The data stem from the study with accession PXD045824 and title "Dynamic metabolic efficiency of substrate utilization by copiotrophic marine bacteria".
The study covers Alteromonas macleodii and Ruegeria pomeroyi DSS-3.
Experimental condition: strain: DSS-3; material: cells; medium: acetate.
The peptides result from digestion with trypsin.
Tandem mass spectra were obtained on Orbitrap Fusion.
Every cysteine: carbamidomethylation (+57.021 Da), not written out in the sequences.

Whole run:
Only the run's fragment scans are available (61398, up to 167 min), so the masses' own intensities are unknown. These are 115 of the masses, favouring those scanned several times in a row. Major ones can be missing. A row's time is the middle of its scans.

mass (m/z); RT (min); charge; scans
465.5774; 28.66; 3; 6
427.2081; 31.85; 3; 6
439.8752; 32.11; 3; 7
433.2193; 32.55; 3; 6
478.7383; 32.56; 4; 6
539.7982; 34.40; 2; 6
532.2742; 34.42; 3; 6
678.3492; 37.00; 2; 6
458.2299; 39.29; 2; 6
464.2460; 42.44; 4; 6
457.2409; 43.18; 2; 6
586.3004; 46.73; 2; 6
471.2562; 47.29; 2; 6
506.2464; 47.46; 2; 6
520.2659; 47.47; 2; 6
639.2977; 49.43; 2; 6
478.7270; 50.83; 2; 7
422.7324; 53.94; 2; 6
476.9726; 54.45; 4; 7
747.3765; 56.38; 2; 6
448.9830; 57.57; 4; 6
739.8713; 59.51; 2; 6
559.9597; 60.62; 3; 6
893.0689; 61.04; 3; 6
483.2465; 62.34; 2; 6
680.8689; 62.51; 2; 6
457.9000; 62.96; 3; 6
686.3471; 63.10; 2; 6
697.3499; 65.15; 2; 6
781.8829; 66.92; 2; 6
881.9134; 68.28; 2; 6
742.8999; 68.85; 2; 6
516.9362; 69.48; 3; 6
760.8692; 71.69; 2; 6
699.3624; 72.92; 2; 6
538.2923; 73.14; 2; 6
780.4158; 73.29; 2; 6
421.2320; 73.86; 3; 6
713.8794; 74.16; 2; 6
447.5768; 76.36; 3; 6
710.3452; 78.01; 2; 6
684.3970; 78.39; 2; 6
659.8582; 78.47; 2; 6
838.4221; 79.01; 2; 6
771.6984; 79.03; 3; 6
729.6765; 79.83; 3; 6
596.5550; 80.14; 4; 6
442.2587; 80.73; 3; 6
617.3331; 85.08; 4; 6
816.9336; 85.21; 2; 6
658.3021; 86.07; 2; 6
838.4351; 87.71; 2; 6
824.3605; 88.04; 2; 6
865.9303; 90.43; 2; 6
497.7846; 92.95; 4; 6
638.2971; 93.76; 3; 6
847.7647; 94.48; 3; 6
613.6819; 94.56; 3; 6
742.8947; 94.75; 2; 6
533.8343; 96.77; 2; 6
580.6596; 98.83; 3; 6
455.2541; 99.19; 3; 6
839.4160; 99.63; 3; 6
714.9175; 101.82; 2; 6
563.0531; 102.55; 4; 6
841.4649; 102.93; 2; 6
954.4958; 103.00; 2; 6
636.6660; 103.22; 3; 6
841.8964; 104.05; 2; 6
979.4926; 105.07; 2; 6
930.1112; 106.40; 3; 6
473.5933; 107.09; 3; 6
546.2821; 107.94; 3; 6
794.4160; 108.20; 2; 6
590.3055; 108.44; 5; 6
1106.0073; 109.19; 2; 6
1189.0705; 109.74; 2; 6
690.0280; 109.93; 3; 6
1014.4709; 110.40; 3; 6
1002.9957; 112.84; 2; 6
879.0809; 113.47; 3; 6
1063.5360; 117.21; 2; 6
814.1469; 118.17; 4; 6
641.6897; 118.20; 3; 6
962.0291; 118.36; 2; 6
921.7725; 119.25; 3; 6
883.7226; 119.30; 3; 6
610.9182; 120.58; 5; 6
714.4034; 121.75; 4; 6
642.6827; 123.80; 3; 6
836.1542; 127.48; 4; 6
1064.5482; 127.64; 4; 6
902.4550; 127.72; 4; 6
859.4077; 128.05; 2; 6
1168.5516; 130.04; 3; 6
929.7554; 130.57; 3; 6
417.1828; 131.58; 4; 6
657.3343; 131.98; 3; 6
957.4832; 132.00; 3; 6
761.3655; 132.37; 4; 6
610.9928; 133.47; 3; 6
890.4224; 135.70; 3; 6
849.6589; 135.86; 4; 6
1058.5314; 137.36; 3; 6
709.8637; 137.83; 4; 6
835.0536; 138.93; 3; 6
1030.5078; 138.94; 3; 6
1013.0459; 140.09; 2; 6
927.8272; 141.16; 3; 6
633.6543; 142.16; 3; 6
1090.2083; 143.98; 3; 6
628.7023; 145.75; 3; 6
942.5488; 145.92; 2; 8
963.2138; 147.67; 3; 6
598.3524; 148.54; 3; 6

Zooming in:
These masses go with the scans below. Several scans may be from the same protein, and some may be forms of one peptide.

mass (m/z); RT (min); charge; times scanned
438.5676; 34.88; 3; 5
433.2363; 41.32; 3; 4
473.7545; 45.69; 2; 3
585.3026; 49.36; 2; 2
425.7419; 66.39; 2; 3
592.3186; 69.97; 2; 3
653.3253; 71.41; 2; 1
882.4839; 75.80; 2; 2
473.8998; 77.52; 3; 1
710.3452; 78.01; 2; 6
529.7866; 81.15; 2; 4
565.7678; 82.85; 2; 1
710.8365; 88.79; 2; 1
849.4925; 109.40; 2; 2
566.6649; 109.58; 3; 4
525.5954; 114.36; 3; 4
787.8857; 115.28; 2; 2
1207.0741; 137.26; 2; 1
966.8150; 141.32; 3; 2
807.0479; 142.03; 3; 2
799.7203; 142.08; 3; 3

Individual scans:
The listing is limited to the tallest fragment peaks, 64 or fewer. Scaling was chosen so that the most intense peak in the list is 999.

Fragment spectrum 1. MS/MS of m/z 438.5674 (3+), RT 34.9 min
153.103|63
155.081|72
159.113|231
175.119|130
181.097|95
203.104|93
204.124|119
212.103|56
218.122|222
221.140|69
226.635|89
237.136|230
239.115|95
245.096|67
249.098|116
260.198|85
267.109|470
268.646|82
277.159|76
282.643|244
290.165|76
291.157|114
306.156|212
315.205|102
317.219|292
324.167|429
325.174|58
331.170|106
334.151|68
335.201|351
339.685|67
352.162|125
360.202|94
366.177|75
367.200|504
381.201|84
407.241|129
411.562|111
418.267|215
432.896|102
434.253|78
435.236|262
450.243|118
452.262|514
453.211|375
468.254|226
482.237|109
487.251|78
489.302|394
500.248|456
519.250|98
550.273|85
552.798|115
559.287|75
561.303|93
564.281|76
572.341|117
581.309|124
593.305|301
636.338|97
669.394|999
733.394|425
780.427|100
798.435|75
Shortlist:
#1 KSVHEPM(+15.99)ATGLK (prob. 99%)
From: ATP synthase subunit alpha (atpA, Q5LNN9)
Ions assigned: y3^2 (159.113), b4-NH3^2 (218.122), b4^2 (226.635), int VH (237.136), int HE-CO (239.115), int PM(+15.99) (245.096), int HE-H2O (249.098), y2 (260.198), int HE (267.109), b5-NH3^2 (282.643), b5^2 (291.157), int SVH-H2O (306.156), b3 (315.205), y3 (317.219), int SVH (324.167), b6-NH3^2 (331.170), y7-CH4SO^2 (335.201), b6^2 (339.685), int VHE (366.177), y7^2 (367.200), y4 (418.267), prec-NH3^3 (432.896), b4-H2O (434.253), b4-NH3 (435.236), b4 (452.262), int SVHE (453.211), y9-CH4SO^2 (468.254), y5 (489.302), y9^2 (500.248), y11-CH4SO^2 (561.303), b5-NH3 (564.281), y6-CH4SO (572.341), b5 (581.309), y11^2 (593.305), y6 (636.338), y7-CH4SO (669.394), y7 (733.394), y8-CH4SO (798.435)

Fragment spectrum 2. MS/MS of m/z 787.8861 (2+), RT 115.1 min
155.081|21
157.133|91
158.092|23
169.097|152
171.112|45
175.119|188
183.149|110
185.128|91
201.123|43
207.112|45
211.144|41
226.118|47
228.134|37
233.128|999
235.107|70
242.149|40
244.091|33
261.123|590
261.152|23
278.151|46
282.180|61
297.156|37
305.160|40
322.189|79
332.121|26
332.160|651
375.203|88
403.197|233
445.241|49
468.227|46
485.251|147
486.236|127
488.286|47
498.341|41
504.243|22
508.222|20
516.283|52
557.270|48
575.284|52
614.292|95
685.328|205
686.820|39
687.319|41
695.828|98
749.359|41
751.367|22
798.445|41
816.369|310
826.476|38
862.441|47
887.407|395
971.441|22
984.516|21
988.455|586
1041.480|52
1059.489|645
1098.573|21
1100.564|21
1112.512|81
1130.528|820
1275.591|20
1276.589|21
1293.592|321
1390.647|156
Shortlist:
#1 LAPYAATAMAEYFR (prob. 99%)
From: ATP synthase subunit alpha (atpA, Q5LNN9)
Ions assigned: a2 (157.133), y1-NH3 (158.092), int AP (169.097), y1 (175.119), b2 (185.128), int YA-CO (207.112), int PY-CO (233.128), int YA (235.107), int PY (261.123), b3 (282.180), y2-NH3 (305.160), y2 (322.189), int APY (332.160), int APYA (403.197), b4 (445.241), y3-NH3 (468.227), y3 (485.251), a5 (488.286), int PYAAT (504.243), b5 (516.283), int PYAATA (575.284), y4 (614.292), y5 (685.328), y12-H2O^2 (686.820), y12-NH3^2 (687.319), y12^2 (695.828), y6 (816.369), y7 (887.407), y8 (988.455), y9-H2O (1041.480), y9 (1059.489), y10-H2O (1112.512), y10 (1130.528), y11-H2O (1275.591), y11-H2O isotope (1276.589), y11 (1293.592), y12 (1390.647)

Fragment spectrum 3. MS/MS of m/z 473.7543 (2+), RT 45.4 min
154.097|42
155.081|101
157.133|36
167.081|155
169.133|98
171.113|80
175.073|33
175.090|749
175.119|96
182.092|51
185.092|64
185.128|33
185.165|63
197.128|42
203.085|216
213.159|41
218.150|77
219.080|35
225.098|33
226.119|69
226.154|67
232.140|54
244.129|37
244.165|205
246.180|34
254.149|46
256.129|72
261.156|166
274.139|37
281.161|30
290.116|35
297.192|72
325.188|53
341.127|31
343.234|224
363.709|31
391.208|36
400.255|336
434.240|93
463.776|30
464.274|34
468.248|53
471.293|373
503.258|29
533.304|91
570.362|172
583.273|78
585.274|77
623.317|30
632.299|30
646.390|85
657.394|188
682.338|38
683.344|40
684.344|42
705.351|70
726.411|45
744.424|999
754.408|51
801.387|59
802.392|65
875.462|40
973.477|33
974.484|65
Shortlist:
#1 AMSSVAGPVK (prob. 99%)
From: ATP synthase subunit alpha (atpA, Q5LNN9)
Ions assigned: int GP (155.081), int PV-CO (169.133), int VA (171.113), a2 (175.090), int PV (197.128), b2 (203.085), int MS (219.080), int AGP (226.119), y2 (246.180), int GPV (254.149), int SSV-H2O (256.129), int SSV (274.139), b3 (290.116), int VAGP (325.188), y3 (343.234), y8-H2O^2 (363.709), y4 (400.255), y5 (471.293), y6 (570.362), y7 (657.394), y8-H2O (726.411), y8 (744.424), y9 (875.462)

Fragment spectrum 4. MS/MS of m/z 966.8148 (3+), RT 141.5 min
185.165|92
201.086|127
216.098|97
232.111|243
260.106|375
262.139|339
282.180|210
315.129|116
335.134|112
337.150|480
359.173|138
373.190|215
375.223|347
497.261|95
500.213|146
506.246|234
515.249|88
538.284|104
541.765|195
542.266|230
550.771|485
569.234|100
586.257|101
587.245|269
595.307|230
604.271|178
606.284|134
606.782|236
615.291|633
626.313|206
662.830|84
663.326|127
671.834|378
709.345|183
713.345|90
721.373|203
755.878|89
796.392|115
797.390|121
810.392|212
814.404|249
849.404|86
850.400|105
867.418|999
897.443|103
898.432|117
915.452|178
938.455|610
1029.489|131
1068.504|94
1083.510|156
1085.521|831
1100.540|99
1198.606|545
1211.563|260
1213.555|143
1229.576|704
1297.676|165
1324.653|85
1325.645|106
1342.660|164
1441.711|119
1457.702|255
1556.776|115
Shortlist:
#1 QPQYSPLTNAEIVCVIFAGTNGYLDK (prob. 99%)
From: ATP synthase subunit alpha (atpA, Q5LNN9)
Ions assigned: int AE (201.086), int TN (216.098), int VC-CO (232.111), int VC (260.106), y2 (262.139), int NAE (315.129), int NGY (335.134), b3-NH3 (337.150), int VCV (359.173), int IVC (373.190), y3 (375.223), b4-NH3 (500.213), y4 (538.284), b5-H2O (586.257), b5-NH3 (587.245), y5 (595.307), b5 (604.271), int PLTNAE (626.313), y6 (709.345), b7-H2O (796.392), y7 (810.392), b7 (814.404), y8-H2O (849.404), y8 (867.418), b8-H2O (897.443), b8-NH3 (898.432), b8 (915.452), y9 (938.455), b9 (1029.489), y10-NH3 (1068.504), b10-NH3 (1083.510), y10 (1085.521), b10 (1100.540), y11 (1198.606), b11-H2O (1211.563), b11 (1229.576), y12 (1297.676), b12-H2O (1324.653), b12-H2O isotope (1325.645), b12 (1342.660), y13 (1457.702), y14 (1556.776)

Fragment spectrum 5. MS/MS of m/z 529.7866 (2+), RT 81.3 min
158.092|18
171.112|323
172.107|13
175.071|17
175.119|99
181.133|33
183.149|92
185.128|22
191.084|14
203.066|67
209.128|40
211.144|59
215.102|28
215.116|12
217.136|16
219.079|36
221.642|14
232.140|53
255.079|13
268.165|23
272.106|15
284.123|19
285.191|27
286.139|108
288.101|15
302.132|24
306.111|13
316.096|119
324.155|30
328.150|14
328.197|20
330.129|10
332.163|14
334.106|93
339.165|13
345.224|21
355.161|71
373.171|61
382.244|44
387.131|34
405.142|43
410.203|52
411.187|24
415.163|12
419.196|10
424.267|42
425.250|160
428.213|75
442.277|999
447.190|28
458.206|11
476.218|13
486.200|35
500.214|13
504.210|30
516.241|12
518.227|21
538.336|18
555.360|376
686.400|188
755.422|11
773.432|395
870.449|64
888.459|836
Shortlist:
#1 AVDSMIPIGR (prob. 99%)
From: ATP synthase subunit alpha (atpA, Q5LNN9)
Ions assigned: y1-NH3 (158.092), b2 (171.112), int DS-CO (175.071), y1 (175.119), int IP-CO (183.149), int SM-CO (191.084), int DS (203.066), int IP (211.144), int VD (215.102), y2-NH3 (215.116), int SM (219.079), y2 (232.140), int PIG (268.165), int VDS-H2O (284.123), b3 (286.139), int VDS (302.132), int DSM-H2O (316.096), y3-NH3 (328.197), int SMI (332.163), int DSM (334.106), y3 (345.224), b4-H2O (355.161), b4 (373.171), y4-H2O (424.267), y4-NH3 (425.250), y4 (442.277), int DSMI (447.190), a5 (476.218), b5-H2O (486.200), b5 (504.210), y5-NH3 (538.336), y5 (555.360), y6 (686.400), y7-H2O (755.422), y7 (773.432), y8-H2O (870.449), y8 (888.459)

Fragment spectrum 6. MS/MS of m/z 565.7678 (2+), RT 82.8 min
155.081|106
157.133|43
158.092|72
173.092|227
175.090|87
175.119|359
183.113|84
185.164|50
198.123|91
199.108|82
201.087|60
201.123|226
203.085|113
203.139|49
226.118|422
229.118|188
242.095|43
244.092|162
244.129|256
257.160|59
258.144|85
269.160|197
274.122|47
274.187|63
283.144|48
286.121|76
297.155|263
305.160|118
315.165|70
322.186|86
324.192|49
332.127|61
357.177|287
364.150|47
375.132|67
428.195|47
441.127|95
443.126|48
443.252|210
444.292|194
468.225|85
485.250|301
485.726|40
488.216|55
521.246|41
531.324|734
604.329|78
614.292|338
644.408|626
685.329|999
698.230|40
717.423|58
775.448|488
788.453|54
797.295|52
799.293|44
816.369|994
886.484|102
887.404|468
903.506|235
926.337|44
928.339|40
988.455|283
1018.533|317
Compared with scan 2, this peptide measures about 444.24 Da lighter. Recurring here: that scan's y1, y2, y3, y4, y5, y6, y7 and y8.
Shortlist:
#1 AATAMAEYFR (prob. 99%)
From: ATP synthase subunit alpha (atpA, Q5LNN9)
Ions assigned: int AT-H2O (155.081), y1-NH3 (158.092), int AT (173.092), int AM-CO (175.090), y1 (175.119), int AE (201.087), int AM (203.085), b3-H2O (226.118), b3 (244.129), int AMA (274.122), b4-H2O (297.155), y2-NH3 (305.160), b4 (315.165), y2 (322.186), int MAE (332.127), int AEY (364.150), b5-H2O (428.195), y3-NH3 (468.225), y3 (485.250), y8-H2O^2 (485.726), y9-H2O^2 (521.246), y4 (614.292), y5 (685.329), y6 (816.369), y7 (887.404), y8 (988.455)

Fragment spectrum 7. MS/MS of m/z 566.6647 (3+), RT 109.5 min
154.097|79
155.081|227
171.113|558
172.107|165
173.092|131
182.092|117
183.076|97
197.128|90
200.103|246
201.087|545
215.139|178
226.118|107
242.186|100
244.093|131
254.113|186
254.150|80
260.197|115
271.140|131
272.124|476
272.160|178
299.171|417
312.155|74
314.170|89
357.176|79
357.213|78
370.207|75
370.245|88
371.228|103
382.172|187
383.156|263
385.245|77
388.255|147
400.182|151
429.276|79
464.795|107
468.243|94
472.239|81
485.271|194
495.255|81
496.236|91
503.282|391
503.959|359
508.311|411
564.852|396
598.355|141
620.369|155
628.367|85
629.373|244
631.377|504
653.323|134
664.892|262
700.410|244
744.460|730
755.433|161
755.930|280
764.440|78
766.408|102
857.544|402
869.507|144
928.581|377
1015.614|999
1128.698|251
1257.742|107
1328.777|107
Shortlist:
#1 GIQAAEISAILKDQIK (prob. 99%)
From: ATP synthase subunit alpha (atpA, Q5LNN9)
Ions assigned: b2 (171.113), int QA-CO (172.107), int AE-CO (173.092), int AE-H2O (183.076), int QA (200.103), int AE (201.087), y2-H2O (242.186), int DQ (244.093), int AAE-H2O (254.113), int ISA-H2O (254.150), y2 (260.197), int QAA (271.140), int AAE (272.124), int ISA (272.160), b3 (299.171), int AEI (314.170), int DQI (357.176), int LKD (357.213), b4 (370.207), y3-H2O (370.245), y3-NH3 (371.228), int ISAI (385.245), y3 (388.255), int QAAE (400.182), y7^2 (429.276), y8^2 (464.795), y4-H2O (485.271), y4 (503.282), y9^2 (508.311), y10^2 (564.852), b12^2 (598.355), y11-H2O^2 (620.369), y11^2 (629.373), y5 (631.377), y12^2 (664.892), y13^2 (700.410), y6 (744.460), y14-H2O^2 (755.433), y14-NH3^2 (755.930), y14^2 (764.440), y7 (857.544), y8 (928.581), y9 (1015.614), y10 (1128.698), y11 (1257.742), y12 (1328.777)

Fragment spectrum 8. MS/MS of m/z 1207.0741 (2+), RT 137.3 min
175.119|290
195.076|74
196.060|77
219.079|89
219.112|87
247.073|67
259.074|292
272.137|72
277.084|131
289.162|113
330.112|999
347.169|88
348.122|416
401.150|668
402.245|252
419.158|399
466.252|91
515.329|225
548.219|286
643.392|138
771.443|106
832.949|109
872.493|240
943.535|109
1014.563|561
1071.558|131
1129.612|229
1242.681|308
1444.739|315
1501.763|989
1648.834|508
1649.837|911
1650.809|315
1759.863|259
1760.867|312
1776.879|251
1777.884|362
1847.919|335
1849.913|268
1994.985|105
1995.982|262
Shortlist:
#1 EM(+15.99)AAFAQFGSDLDAATQQLLNR (prob. 99%)
From: ATP synthase subunit alpha (atpA, Q5LNN9)
Ions assigned: y1 (175.119), int M(+15.99)A (219.079), int AF (219.112), b2-H2O (259.074), y2-NH3 (272.137), b2 (277.084), y2 (289.162), b3-H2O (330.112), int FAQ (347.169), b3 (348.122), b4-H2O (401.150), y3 (402.245), b4 (419.158), y4 (515.329), b5-H2O (548.219), y5 (643.392), y6 (771.443), y7 (872.493), y8 (943.535), y9 (1014.563), y11 (1242.681), y13 (1444.739), y14 (1501.763), y15 (1648.834), y15 isotope (1649.837), y16-NH3 (1759.863), y16-NH3 isotope (1760.867), y16 (1776.879), y16 isotope (1777.884), y17 (1847.919), y18 (1994.985)

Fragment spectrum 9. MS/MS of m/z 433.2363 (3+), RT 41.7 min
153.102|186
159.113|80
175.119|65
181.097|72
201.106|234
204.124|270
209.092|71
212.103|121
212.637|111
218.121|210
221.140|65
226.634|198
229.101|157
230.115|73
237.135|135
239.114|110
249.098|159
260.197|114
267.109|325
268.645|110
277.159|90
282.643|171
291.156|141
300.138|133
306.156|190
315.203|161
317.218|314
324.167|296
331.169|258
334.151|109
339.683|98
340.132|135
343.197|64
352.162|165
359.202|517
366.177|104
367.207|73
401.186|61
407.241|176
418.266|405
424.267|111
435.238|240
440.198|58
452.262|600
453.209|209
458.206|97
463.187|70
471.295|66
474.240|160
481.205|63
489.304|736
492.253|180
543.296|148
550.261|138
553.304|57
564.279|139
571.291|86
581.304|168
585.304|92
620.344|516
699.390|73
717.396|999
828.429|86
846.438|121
Compared with scan 1, this peptide measures about 15.99 Da lighter. The peaks in common include scan 1's b5, b5^2, b6^2, y2, y3, y3^2, y4 and y5. Moved by the same mass, divided by the ion's charge: scan 1's y6 to 620.344, y7 to 717.396, y7^2 to 359.202, y9^2 to 492.253, y11^2 to 585.304.
Shortlist:
#1 KSVHEPMATGLK (prob. 99%)
From: ATP synthase subunit alpha (atpA, Q5LNN9)
Ions assigned: y3^2 (159.113), int PM-CO (201.106), int ATG-H2O (212.103), b4-NH3^2 (218.121), b4^2 (226.634), int PM (229.101), int ATG (230.115), int VH (237.135), int HE-CO (239.114), int HE-H2O (249.098), y2 (260.197), int HE (267.109), b5-NH3^2 (282.643), b5^2 (291.156), int PMA (300.138), int SVH-H2O (306.156), b3 (315.203), y3 (317.218), int SVH (324.167), b6-NH3^2 (331.169), b6^2 (339.683), int ATGL (343.197), y7^2 (359.202), int VHE (366.177), int PMAT (401.186), y4 (418.266), a4 (424.267), b4-NH3 (435.238), b4 (452.262), int SVHE (453.209), int PMATG (458.206), y5-H2O (471.295), y5 (489.304), y9^2 (492.253), b5-NH3 (564.279), int PMATGL (571.291), b5 (581.304), y11^2 (585.304), y6 (620.344), y7-H2O (699.390), y7 (717.396), y8-H2O (828.429), y8 (846.438)

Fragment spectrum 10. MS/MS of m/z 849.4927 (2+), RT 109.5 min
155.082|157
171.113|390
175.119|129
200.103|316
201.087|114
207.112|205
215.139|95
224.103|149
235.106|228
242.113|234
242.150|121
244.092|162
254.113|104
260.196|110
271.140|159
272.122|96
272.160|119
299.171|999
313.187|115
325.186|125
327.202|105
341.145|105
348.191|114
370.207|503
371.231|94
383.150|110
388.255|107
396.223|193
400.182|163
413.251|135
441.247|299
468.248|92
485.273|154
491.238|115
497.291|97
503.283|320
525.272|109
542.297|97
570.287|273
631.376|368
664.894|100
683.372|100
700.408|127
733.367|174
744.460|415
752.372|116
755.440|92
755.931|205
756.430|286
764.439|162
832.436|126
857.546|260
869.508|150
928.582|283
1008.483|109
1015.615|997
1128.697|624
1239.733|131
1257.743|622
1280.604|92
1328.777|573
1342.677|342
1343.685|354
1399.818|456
Same neutral mass as scan 7, at another charge and at about the same time. The peaks in common include scan 7's y8, y9, y10, y11, y12, y12^2, y13^2 and y14^2.
Shortlist:
#1 GIQAAEISAILKDQIK (prob. 99%)
From: ATP synthase subunit alpha (atpA, Q5LNN9)
Ions assigned: b2 (171.113), int QA (200.103), int AE (201.087), int IQ (242.150), int DQ (244.092), int AAE-H2O (254.113), y2 (260.196), int QAA (271.140), int AAE (272.122), int ISA (272.160), b3 (299.171), int IQA (313.187), b4 (370.207), y3-NH3 (371.231), y3 (388.255), int QAAE (400.182), a5 (413.251), b5 (441.247), y4-H2O (485.273), y4 (503.283), a6 (542.297), b6 (570.287), y5 (631.376), y12^2 (664.894), b7 (683.372), y13^2 (700.408), y6 (744.460), y14-H2O^2 (755.440), y14-NH3^2 (755.931), y14-NH3^2 isotope (756.430), y14^2 (764.439), y7 (857.546), y8 (928.582), y9 (1015.615), y10 (1128.697), y11-H2O (1239.733), y11 (1257.743), y12 (1328.777), y13 (1399.818)
Likely interfering peptide: SFLAGNTGAQAGGWFSK [z=2] - b2 (235.106), b3 (348.191), y7 (752.372), y10 (1008.483), y13 (1280.604)

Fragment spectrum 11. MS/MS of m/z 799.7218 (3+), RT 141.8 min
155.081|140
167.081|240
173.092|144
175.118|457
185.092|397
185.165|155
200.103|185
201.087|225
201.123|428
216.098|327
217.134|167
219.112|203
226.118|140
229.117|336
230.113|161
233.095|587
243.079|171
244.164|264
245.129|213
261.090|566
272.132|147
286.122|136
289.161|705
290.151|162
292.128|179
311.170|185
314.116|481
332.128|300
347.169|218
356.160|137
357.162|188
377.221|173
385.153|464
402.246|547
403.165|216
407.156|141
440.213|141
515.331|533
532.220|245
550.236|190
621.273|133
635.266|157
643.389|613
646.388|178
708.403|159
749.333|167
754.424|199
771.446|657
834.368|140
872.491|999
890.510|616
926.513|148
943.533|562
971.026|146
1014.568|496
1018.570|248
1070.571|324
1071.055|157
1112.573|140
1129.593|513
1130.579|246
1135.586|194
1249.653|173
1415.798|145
Compared with scan 8, the neutral mass is about 15.99 Da lighter. Recurring here: that scan's y2, y3, y4, y5, y6, y7, y8 and y9. Shifted by that mass: that scan's b2 to 261.090, b3 to 332.128, b4 to 403.165.
Shortlist:
#1 EMAAFAQFGSDLDAATQQLLNR (prob. 99%)
From: ATP synthase subunit alpha (atpA, Q5LNN9)
Ions assigned: int AT-H2O (155.081), int AT (173.092), y1 (175.118), int AQ (200.103), int DL-CO (201.123), int AF (219.112), int DL (229.117), int TQ (230.113), a2 (233.095), b2-H2O (243.079), b2 (261.090), y2-NH3 (272.132), y2 (289.161), int AAF (290.151), int FGS (292.128), b3-H2O (314.116), b3 (332.128), int FAQ (347.169), b4-H2O (385.153), y3 (402.246), b4 (403.165), int FGSD (407.156), y4 (515.331), b5-H2O (532.220), b5 (550.236), b6 (621.273), y5 (643.389), b7 (749.333), y6-NH3 (754.424), y6 (771.446), y7 (872.491), y8-NH3 (926.513), y8 (943.533), y9 (1014.568), y10-NH3 (1112.573), y10 (1129.593)

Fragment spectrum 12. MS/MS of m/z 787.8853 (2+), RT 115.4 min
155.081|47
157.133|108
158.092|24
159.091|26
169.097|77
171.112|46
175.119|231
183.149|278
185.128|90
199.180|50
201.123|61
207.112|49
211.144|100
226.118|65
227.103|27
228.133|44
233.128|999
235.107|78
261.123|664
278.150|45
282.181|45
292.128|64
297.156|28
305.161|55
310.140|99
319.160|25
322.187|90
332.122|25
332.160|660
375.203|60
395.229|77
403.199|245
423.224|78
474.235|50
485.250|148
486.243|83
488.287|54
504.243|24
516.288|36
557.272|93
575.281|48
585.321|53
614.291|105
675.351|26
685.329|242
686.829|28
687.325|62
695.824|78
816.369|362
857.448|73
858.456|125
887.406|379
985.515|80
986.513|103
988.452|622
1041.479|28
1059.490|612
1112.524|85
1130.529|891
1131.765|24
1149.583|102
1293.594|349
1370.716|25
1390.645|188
Same precursor as scan 2 and at about the same time. Shared peaks include scan 2's y6, y7, y8, y9, y10, y11, y12 and y12^2.
Shortlist:
#1 LAPYAATAMAEYFR (prob. 99%)
From: ATP synthase subunit alpha (atpA, Q5LNN9)
Ions assigned: a2 (157.133), y1-NH3 (158.092), int AP (169.097), y1 (175.119), b2 (185.128), int YA-CO (207.112), int PY-CO (233.128), int YA (235.107), int PY (261.123), b3 (282.181), y2-NH3 (305.161), y2 (322.187), int APY (332.160), int APYA (403.199), y3 (485.250), int PYAAT (504.243), int PYAATA (575.281), y4 (614.291), y5 (685.329), y12^2 (695.824), y6 (816.369), y7 (887.406), y8 (988.452), y9-H2O (1041.479), y9 (1059.490), y10-H2O (1112.524), y10 (1130.529), y11 (1293.594), y12 (1390.645)

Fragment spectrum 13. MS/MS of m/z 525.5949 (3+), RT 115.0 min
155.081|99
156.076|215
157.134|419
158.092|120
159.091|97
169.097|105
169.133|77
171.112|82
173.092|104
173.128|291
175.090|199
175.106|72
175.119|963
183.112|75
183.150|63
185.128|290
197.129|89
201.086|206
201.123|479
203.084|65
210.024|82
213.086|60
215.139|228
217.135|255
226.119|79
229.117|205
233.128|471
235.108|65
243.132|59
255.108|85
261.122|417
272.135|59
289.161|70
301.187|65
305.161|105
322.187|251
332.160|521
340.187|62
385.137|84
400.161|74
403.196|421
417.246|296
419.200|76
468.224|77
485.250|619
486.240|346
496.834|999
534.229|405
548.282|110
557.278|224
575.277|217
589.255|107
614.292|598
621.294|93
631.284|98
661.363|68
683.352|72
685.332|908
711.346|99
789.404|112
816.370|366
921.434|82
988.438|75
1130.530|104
Same neutral mass as scan 2, at another charge and at about the same time. Recurring here: that scan's b2, y1, y2, y3, y4, y5, y6 and y10.
Shortlist:
#1 LAPYAATAMAEYFR (prob. 99%)
From: ATP synthase subunit alpha (atpA, Q5LNN9)
Ions assigned: a2 (157.134), y1-NH3 (158.092), y1 (175.119), b2 (185.128), y2-NH3 (305.161), y2 (322.187), int APY (332.160), int APYA (403.196), y3-NH3 (468.224), y3 (485.250), y4 (614.292), y5 (685.332), y6 (816.370), y10 (1130.530)

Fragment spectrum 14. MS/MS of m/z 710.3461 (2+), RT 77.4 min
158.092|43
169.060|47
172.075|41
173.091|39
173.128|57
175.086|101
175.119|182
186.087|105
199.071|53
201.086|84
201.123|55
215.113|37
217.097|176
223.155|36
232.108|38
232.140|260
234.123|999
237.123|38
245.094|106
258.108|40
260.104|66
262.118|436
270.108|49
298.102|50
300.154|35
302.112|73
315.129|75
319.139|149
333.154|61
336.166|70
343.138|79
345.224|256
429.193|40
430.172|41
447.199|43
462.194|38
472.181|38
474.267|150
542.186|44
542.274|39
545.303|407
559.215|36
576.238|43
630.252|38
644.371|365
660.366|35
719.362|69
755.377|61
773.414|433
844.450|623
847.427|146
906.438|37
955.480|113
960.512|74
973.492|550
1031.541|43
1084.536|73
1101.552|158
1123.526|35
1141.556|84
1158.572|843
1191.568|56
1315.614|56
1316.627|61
Shortlist:
#1 NFGQEAEVAEIGR (prob. 99%)
From: ATP synthase subunit alpha (atpA, Q5LNN9)
Ions assigned: y1-NH3 (158.092), int EA-CO (173.091), y1 (175.119), int GQ (186.087), int EA (201.086), y2-NH3 (215.113), y2 (232.140), a2 (234.123), b2-NH3 (245.094), int QE (258.108), b2 (262.118), int AEV (300.154), b3-NH3 (302.112), int GQE (315.129), b3 (319.139), int FGQ (333.154), y3 (345.224), b4-NH3 (430.172), b4 (447.199), int FGQE (462.194), y4 (474.267), y10-H2O^2 (542.274), y5 (545.303), b5-NH3 (559.215), b5 (576.238), b6-NH3 (630.252), y6 (644.371), y7 (773.414), y8 (844.450), y9-H2O (955.480), y9 (973.492), y10 (1101.552), y11-NH3 (1141.556), y11 (1158.572)
Likely interfering peptide: VMCALGAGLSETGR [z=2] - y7 (719.362), y9 (847.427), y10 (960.512), y11 (1031.541)

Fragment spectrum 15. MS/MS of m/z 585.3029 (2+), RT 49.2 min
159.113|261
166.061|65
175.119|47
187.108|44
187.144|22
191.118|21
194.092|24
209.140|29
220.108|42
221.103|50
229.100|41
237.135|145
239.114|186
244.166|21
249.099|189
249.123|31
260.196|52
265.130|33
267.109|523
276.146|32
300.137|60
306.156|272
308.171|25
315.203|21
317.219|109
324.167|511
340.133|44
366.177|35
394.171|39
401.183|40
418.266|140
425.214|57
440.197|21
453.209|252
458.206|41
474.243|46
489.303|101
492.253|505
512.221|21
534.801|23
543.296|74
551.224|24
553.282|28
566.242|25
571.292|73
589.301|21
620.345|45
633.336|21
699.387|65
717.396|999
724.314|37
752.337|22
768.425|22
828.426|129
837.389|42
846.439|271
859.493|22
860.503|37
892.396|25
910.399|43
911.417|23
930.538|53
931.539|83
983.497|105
Compared with scan 9, this peptide measures about 128.10 Da lighter. The peaks in common include scan 9's y2, y3, y4, y5, y6, y7, y8 and y9^2. Moved by the same mass: that scan's b3 to 187.108 (b2 here), b4 to 324.167 (b3 here), b5 to 453.209 (b4 here).
Shortlist:
#1 SVHEPMATGLK (prob. 99%)
From: ATP synthase subunit alpha (atpA, Q5LNN9)
Ions assigned: a2 (159.113), b2 (187.108), int VH-CO (209.140), int PM (229.100), int VH (237.135), int HE-CO (239.114), int HE-H2O (249.099), y2 (260.196), int HE (267.109), int PMA (300.137), b3-H2O (306.156), y3 (317.219), b3 (324.167), int VHE (366.177), int PMAT (401.183), y4 (418.266), a4 (425.214), b4 (453.209), int PMATG (458.206), y5 (489.303), y9^2 (492.253), int PMATGL (571.292), y6 (620.345), y7-H2O (699.387), y7 (717.396), b7 (752.337), y8-H2O (828.426), y8 (846.439), b9-H2O (892.396), y9 (983.497)

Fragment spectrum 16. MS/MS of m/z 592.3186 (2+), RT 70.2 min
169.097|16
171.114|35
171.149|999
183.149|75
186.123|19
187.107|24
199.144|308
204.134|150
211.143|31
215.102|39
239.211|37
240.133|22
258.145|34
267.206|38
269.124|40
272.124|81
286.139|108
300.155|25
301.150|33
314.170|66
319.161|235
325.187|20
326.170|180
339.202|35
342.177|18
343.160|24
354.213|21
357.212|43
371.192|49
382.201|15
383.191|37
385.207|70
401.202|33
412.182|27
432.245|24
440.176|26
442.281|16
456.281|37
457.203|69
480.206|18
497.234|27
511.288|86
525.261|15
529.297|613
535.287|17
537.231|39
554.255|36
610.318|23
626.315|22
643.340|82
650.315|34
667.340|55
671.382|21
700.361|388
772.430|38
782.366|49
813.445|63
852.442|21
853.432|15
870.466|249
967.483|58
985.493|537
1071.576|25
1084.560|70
Shortlist:
#1 VVDGLGNPIDGK (prob. 99%)
From: ATP synthase subunit alpha (atpA, Q5LNN9)
Ions assigned: int GL (171.114), a2 (171.149), int PI-CO (183.149), y2-H2O (186.123), y2-NH3 (187.107), b2 (199.144), y2 (204.134), int PI (211.143), int VD (215.102), int GNP (269.124), int VDG (272.124), int DGL (286.139), y3-H2O (301.150), b3 (314.170), y3 (319.161), int NPI (325.187), int PID (326.170), int GLGN (342.177), int DGLG (343.160), b4 (371.192), int PIDG (383.191), int VDGL (385.207), y4 (432.245), y5-H2O (511.288), y5 (529.297), y6-NH3 (626.315), y6 (643.340), y7 (700.361), y8 (813.445), y9-NH3 (853.432), y9 (870.466), y10-H2O (967.483), y10 (985.493), y11 (1084.560)

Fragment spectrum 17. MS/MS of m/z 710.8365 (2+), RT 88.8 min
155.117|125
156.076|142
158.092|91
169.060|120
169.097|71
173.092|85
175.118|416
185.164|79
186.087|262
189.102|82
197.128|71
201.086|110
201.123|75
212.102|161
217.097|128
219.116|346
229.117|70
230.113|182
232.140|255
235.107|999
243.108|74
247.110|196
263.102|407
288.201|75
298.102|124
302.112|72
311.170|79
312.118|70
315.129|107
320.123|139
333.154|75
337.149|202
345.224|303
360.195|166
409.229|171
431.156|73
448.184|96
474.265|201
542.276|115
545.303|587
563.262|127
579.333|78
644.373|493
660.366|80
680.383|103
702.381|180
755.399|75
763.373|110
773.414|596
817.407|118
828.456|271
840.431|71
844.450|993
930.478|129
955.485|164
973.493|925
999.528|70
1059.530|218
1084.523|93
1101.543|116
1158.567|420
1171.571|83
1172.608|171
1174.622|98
Relative to scan 14, this peptide measures about 0.98 Da heavier. Shared peaks include that scan's y4, y5, y6, y7, y8, y9, y10 and y11. Shifted by that mass: scan 14's b2 to 263.102, b3 to 320.123, b4 to 448.184.
Shortlist:
#1 N(+0.98)FGQEAEVAEIGR (prob. 95%)
From: ATP synthase subunit alpha (atpA, Q5LNN9)
Ions assigned: y1-NH3 (158.092), int EA-CO (173.092), y1 (175.118), int GQ (186.087), int EA (201.086), int EV-CO (201.123), int EV (229.117), y2 (232.140), a2 (235.107), b2 (263.102), b3-H2O (302.112), int GQE (315.129), b3 (320.123), int FGQ (333.154), y3 (345.224), b4-NH3 (431.156), b4 (448.184), y4 (474.265), y10-H2O^2 (542.276), y5 (545.303), y6 (644.373), y7-H2O (755.399), y7 (773.414), y8 (844.450), y9-H2O (955.485), y9 (973.493), y10-NH3 (1084.523), y10 (1101.543), y11 (1158.567)

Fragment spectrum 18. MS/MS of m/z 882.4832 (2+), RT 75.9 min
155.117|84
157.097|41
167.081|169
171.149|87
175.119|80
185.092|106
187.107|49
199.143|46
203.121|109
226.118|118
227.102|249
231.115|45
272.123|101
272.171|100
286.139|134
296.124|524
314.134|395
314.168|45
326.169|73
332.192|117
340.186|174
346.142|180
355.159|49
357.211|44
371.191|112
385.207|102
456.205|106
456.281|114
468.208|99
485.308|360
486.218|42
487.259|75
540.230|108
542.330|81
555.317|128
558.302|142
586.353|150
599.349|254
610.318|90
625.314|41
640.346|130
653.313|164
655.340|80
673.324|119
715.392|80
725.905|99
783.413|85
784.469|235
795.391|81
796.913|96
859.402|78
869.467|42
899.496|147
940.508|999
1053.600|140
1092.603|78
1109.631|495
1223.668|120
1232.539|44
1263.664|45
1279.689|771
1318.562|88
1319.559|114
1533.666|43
Against scan 16, this peptide measures about 580.33 Da heavier. The peaks in common include that scan's b2, b3 and b4. Shifted by that mass: that scan's y2 to 784.469 (y8 here), y3 to 899.496 (y9 here), y5 to 1109.631 (y11 here), y6 to 1223.668 (y12 here).
Shortlist:
#1 VVDGLGNPIDGKGPINAK (prob. 99%)
From: ATP synthase subunit alpha (atpA, Q5LNN9)
Ions assigned: a2 (171.149), b2 (199.143), int VDG (272.123), int DGL (286.139), b3 (314.168), int PID (326.169), y3 (332.192), b4 (371.191), int VDGL (385.207), y5 (542.330), y11^2 (555.317), y6 (599.349), b7 (655.340), y15^2 (725.905), y16^2 (783.413), y8 (784.469), y9 (899.496), y11-NH3 (1092.603), y11 (1109.631), y12 (1223.668), y13-NH3 (1263.664)
Likely interfering peptide: TAPSEPEIPQETPQLK [z=2] - y4 (485.308), b5 (486.218), y5 (586.353), y6 (715.392), y8 (940.508), y11 (1279.689)

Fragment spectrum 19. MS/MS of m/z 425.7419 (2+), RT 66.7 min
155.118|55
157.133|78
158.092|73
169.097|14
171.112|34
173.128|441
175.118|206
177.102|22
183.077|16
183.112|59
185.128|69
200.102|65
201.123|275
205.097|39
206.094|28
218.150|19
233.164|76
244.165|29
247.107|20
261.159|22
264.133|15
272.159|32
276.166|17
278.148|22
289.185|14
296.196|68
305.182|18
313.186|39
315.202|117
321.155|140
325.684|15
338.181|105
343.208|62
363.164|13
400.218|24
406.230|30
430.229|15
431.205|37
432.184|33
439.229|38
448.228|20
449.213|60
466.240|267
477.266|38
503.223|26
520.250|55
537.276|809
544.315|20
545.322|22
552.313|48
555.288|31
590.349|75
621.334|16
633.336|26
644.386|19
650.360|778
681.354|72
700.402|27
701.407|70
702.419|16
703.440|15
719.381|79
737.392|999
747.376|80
Shortlist:
#1 LSLAQYR (prob. 99%)
From: ATP synthase subunit alpha (atpA, Q5LNN9)
Ions assigned: int LA-CO (157.133), y1-NH3 (158.092), a2 (173.128), y1 (175.118), b2-H2O (183.112), int LA (185.128), int AQ (200.102), b2 (201.123), int SLA (272.159), b3-H2O (296.196), int LAQ (313.186), y2-NH3 (321.155), y5^2 (325.684), y2 (338.181), int AQY (363.164), int SLAQ (400.218), y3-H2O (448.228), y3-NH3 (449.213), y3 (466.240), y4-NH3 (520.250), y4 (537.276), y5-NH3 (633.336), y5 (650.360), y6-H2O (719.381), y6 (737.392)

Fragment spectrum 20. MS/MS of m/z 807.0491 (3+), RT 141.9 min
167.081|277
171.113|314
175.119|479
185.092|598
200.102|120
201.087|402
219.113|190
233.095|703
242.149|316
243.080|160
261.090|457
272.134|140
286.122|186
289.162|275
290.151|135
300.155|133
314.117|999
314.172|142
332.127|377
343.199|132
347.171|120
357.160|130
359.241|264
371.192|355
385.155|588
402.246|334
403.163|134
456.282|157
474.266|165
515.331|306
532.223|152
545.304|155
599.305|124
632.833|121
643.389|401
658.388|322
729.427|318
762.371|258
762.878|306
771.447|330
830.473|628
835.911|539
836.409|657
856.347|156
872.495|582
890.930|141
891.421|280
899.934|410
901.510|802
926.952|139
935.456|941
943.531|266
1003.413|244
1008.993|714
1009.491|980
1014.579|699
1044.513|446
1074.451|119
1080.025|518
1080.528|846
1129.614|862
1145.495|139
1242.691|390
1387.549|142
Compared with scan 11, the neutral mass is about 21.98 Da heavier. The peaks in common include scan 11's y2, y3, y4, y5, y6, y7, y8 and y9.
Shortlist:
#1 EMAAFAQFGSDLDAATQQLLNR and a sodium ion in place of a proton (+21.982 Da), position not fixed by the fragments (prob. 90%)
From: ATP synthase subunit alpha (atpA, Q5LNN9)
Ions assigned: y1 (175.119), int AQ (200.102), int AF (219.113), a2 (233.095), int QL (242.149), b2-H2O (243.080), b2 (261.090), y2-NH3 (272.134), y2 (289.162), int AAF (290.151), int LDA (300.155), b3-H2O (314.117), b3 (332.127), int FAQ (347.171), int LDAA (371.192), b4-H2O (385.155), y3 (402.246), b4 (403.163), y4 (515.331), b5-H2O (532.223), y5 (643.389), y14^2 (762.371), y14^2 isotope (762.878), y6 (771.447), y15^2 (835.911), y15^2 isotope (836.409), y7 (872.495), y16-H2O^2 (890.930), y16-NH3^2 (891.421), y16^2 (899.934), y17-NH3^2 (926.952), y17^2 (935.456), y8 (943.531), y18^2 (1008.993), y18^2 isotope (1009.491), y9 (1014.579), y19^2 (1044.513), y20^2 (1080.025), y20^2 isotope (1080.528), y11 (1242.691), b13-H2O (1387.549)

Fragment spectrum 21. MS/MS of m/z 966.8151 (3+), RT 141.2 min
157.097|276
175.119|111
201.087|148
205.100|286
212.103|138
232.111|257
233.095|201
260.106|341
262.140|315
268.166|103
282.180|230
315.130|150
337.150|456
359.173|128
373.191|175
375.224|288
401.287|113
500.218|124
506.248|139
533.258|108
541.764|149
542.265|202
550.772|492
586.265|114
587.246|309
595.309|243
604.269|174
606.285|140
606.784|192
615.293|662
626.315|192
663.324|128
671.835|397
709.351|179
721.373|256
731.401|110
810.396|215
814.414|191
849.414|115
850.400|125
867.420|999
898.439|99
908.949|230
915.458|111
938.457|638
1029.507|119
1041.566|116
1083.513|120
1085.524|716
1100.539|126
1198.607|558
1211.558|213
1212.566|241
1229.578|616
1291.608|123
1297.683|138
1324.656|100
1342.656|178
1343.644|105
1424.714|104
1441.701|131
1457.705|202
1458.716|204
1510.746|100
Same precursor as scan 4 and at about the same time. Shared peaks include scan 4's y6, y7, y8, y9, y10, y11, y12 and y13.
Shortlist:
#1 QPQYSPLTNAEIVCVIFAGTNGYLDK (prob. 99%)
From: ATP synthase subunit alpha (atpA, Q5LNN9)
Ions assigned: int AE (201.087), int VC-CO (232.111), int VC (260.106), y2 (262.140), int NAE (315.130), b3-NH3 (337.150), int VCV (359.173), int IVC (373.191), y3 (375.224), b4-NH3 (500.218), b5-H2O (586.265), b5-NH3 (587.246), y5 (595.309), b5 (604.269), int PLTNAE (626.315), y6 (709.351), y7 (810.396), b7 (814.414), y8-H2O (849.414), y8-NH3 (850.400), y8 (867.420), b8-NH3 (898.439), b8 (915.458), y9 (938.457), b9 (1029.507), b10-NH3 (1083.513), y10 (1085.524), b10 (1100.539), y11 (1198.607), b11-H2O (1211.558), b11-NH3 (1212.566), b11 (1229.578), y12 (1297.683), b12-H2O (1324.656), b12 (1342.656), b13-NH3 (1424.714), y13 (1457.705), y13 isotope (1458.716)

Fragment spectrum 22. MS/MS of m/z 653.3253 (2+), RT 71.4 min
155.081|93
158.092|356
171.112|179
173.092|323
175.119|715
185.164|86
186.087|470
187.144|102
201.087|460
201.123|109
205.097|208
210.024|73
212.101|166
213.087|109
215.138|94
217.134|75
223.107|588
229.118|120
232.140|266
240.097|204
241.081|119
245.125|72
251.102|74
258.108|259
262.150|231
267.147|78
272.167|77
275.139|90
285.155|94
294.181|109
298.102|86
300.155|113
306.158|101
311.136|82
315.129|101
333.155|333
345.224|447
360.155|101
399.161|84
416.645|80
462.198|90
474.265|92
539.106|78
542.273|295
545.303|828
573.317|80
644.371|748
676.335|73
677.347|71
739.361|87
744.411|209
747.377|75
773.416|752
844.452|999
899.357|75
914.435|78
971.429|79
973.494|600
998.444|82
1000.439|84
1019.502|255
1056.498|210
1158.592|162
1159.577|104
Against scan 14, this peptide measures about 114.04 Da lighter. Recurring here: that scan's y2, y3, y4, y5, y6, y7, y8 and y9. Shifted by that mass: scan 14's b3 to 205.097 (b2 here), b4 to 333.155 (b3 here), b5 to 462.198 (b4 here).
Shortlist:
#1 FGQEAEVAEIGR (prob. 99%)
From: ATP synthase subunit alpha (atpA, Q5LNN9)
Ions assigned: y1-NH3 (158.092), int VA (171.112), int EA-CO (173.092), y1 (175.119), int GQ (186.087), int EA (201.087), int EV-CO (201.123), b2 (205.097), int EV (229.118), y2 (232.140), int QE-H2O (240.097), int QE (258.108), int AEV (300.155), int GQE (315.129), b3 (333.155), y3 (345.224), b4 (462.198), y4 (474.265), y10-H2O^2 (542.273), y5 (545.303), y6 (644.371), y7 (773.416), y8 (844.452), y9 (973.494), b10-H2O (1056.498)

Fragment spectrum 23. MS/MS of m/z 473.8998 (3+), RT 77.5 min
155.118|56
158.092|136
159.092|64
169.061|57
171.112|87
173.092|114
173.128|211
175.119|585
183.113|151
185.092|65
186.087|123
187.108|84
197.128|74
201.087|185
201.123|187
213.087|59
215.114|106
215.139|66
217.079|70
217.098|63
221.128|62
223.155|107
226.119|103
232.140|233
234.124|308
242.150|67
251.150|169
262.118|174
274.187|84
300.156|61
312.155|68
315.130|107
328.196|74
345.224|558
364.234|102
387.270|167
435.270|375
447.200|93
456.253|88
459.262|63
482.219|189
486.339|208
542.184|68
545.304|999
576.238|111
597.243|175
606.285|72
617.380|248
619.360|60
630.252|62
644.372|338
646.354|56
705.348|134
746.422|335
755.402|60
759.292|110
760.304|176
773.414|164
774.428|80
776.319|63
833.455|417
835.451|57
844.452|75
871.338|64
The same neutral mass as scan 14, at another charge and at about the same time. Recurring here: scan 14's b5, y1, y2, y3, y5, y6, y7 and y8.
Shortlist:
#1 NFGQEAEVAEIGR (prob. 99%)
From: ATP synthase subunit alpha (atpA, Q5LNN9)
Ions assigned: y1-NH3 (158.092), int VA (171.112), int EA-CO (173.092), y1 (175.119), int GQ (186.087), int EA (201.087), y2-NH3 (215.114), y2 (232.140), a2 (234.124), b2 (262.118), int AEV (300.156), int GQE (315.130), y3-NH3 (328.196), y3 (345.224), b4 (447.200), y4-H2O (456.253), y5 (545.304), b5 (576.238), b6-NH3 (630.252), y6 (644.372), y7-H2O (755.402), b7-NH3 (759.292), y7 (773.414), b7 (776.319), y8 (844.452)

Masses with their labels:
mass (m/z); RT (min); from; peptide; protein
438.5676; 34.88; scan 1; KSVHEPM(+15.99)ATGLK; atpA
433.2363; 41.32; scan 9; KSVHEPMATGLK; atpA
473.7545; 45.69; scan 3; AMSSVAGPVK; atpA
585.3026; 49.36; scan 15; SVHEPMATGLK; atpA
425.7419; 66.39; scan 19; LSLAQYR; atpA
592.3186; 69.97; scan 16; VVDGLGNPIDGK; atpA
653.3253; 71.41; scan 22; FGQEAEVAEIGR; atpA
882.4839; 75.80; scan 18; VVDGLGNPIDGKGPINAK; atpA
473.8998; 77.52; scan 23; NFGQEAEVAEIGR; atpA
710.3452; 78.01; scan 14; NFGQEAEVAEIGR; atpA
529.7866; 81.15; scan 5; AVDSMIPIGR; atpA
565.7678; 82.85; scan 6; AATAMAEYFR; atpA
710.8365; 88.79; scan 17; N(+0.98)FGQEAEVAEIGR; atpA
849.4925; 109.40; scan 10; GIQAAEISAILKDQIK; atpA
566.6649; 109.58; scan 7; GIQAAEISAILKDQIK; atpA
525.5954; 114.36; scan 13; LAPYAATAMAEYFR; atpA
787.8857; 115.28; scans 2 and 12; LAPYAATAMAEYFR; atpA
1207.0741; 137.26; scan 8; EM(+15.99)AAFAQFGSDLDAATQQLLNR; atpA
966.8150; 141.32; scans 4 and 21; QPQYSPLTNAEIVCVIFAGTNGYLDK; atpA
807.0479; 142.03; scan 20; EMAAFAQFGSDLDAATQQLLNR plus a sodium ion in place of a proton (+21.982 Da), site not determined; atpA
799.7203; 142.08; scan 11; EMAAFAQFGSDLDAATQQLLNR; atpA

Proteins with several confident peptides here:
- Scans 1, 2, 3, 4, 5, 6, 7, 8, 9, 10, 11, 12, 13, 14, 15, 16, 17, 18, 19, 20, 21, 22 and 23: 14 peptides of ATP synthase subunit alpha (atpA, Q5LNN9). These scans cover residues 2-30, 107-124, 140-161, 247-260, 384-422 and 432-457 of its 512 residues.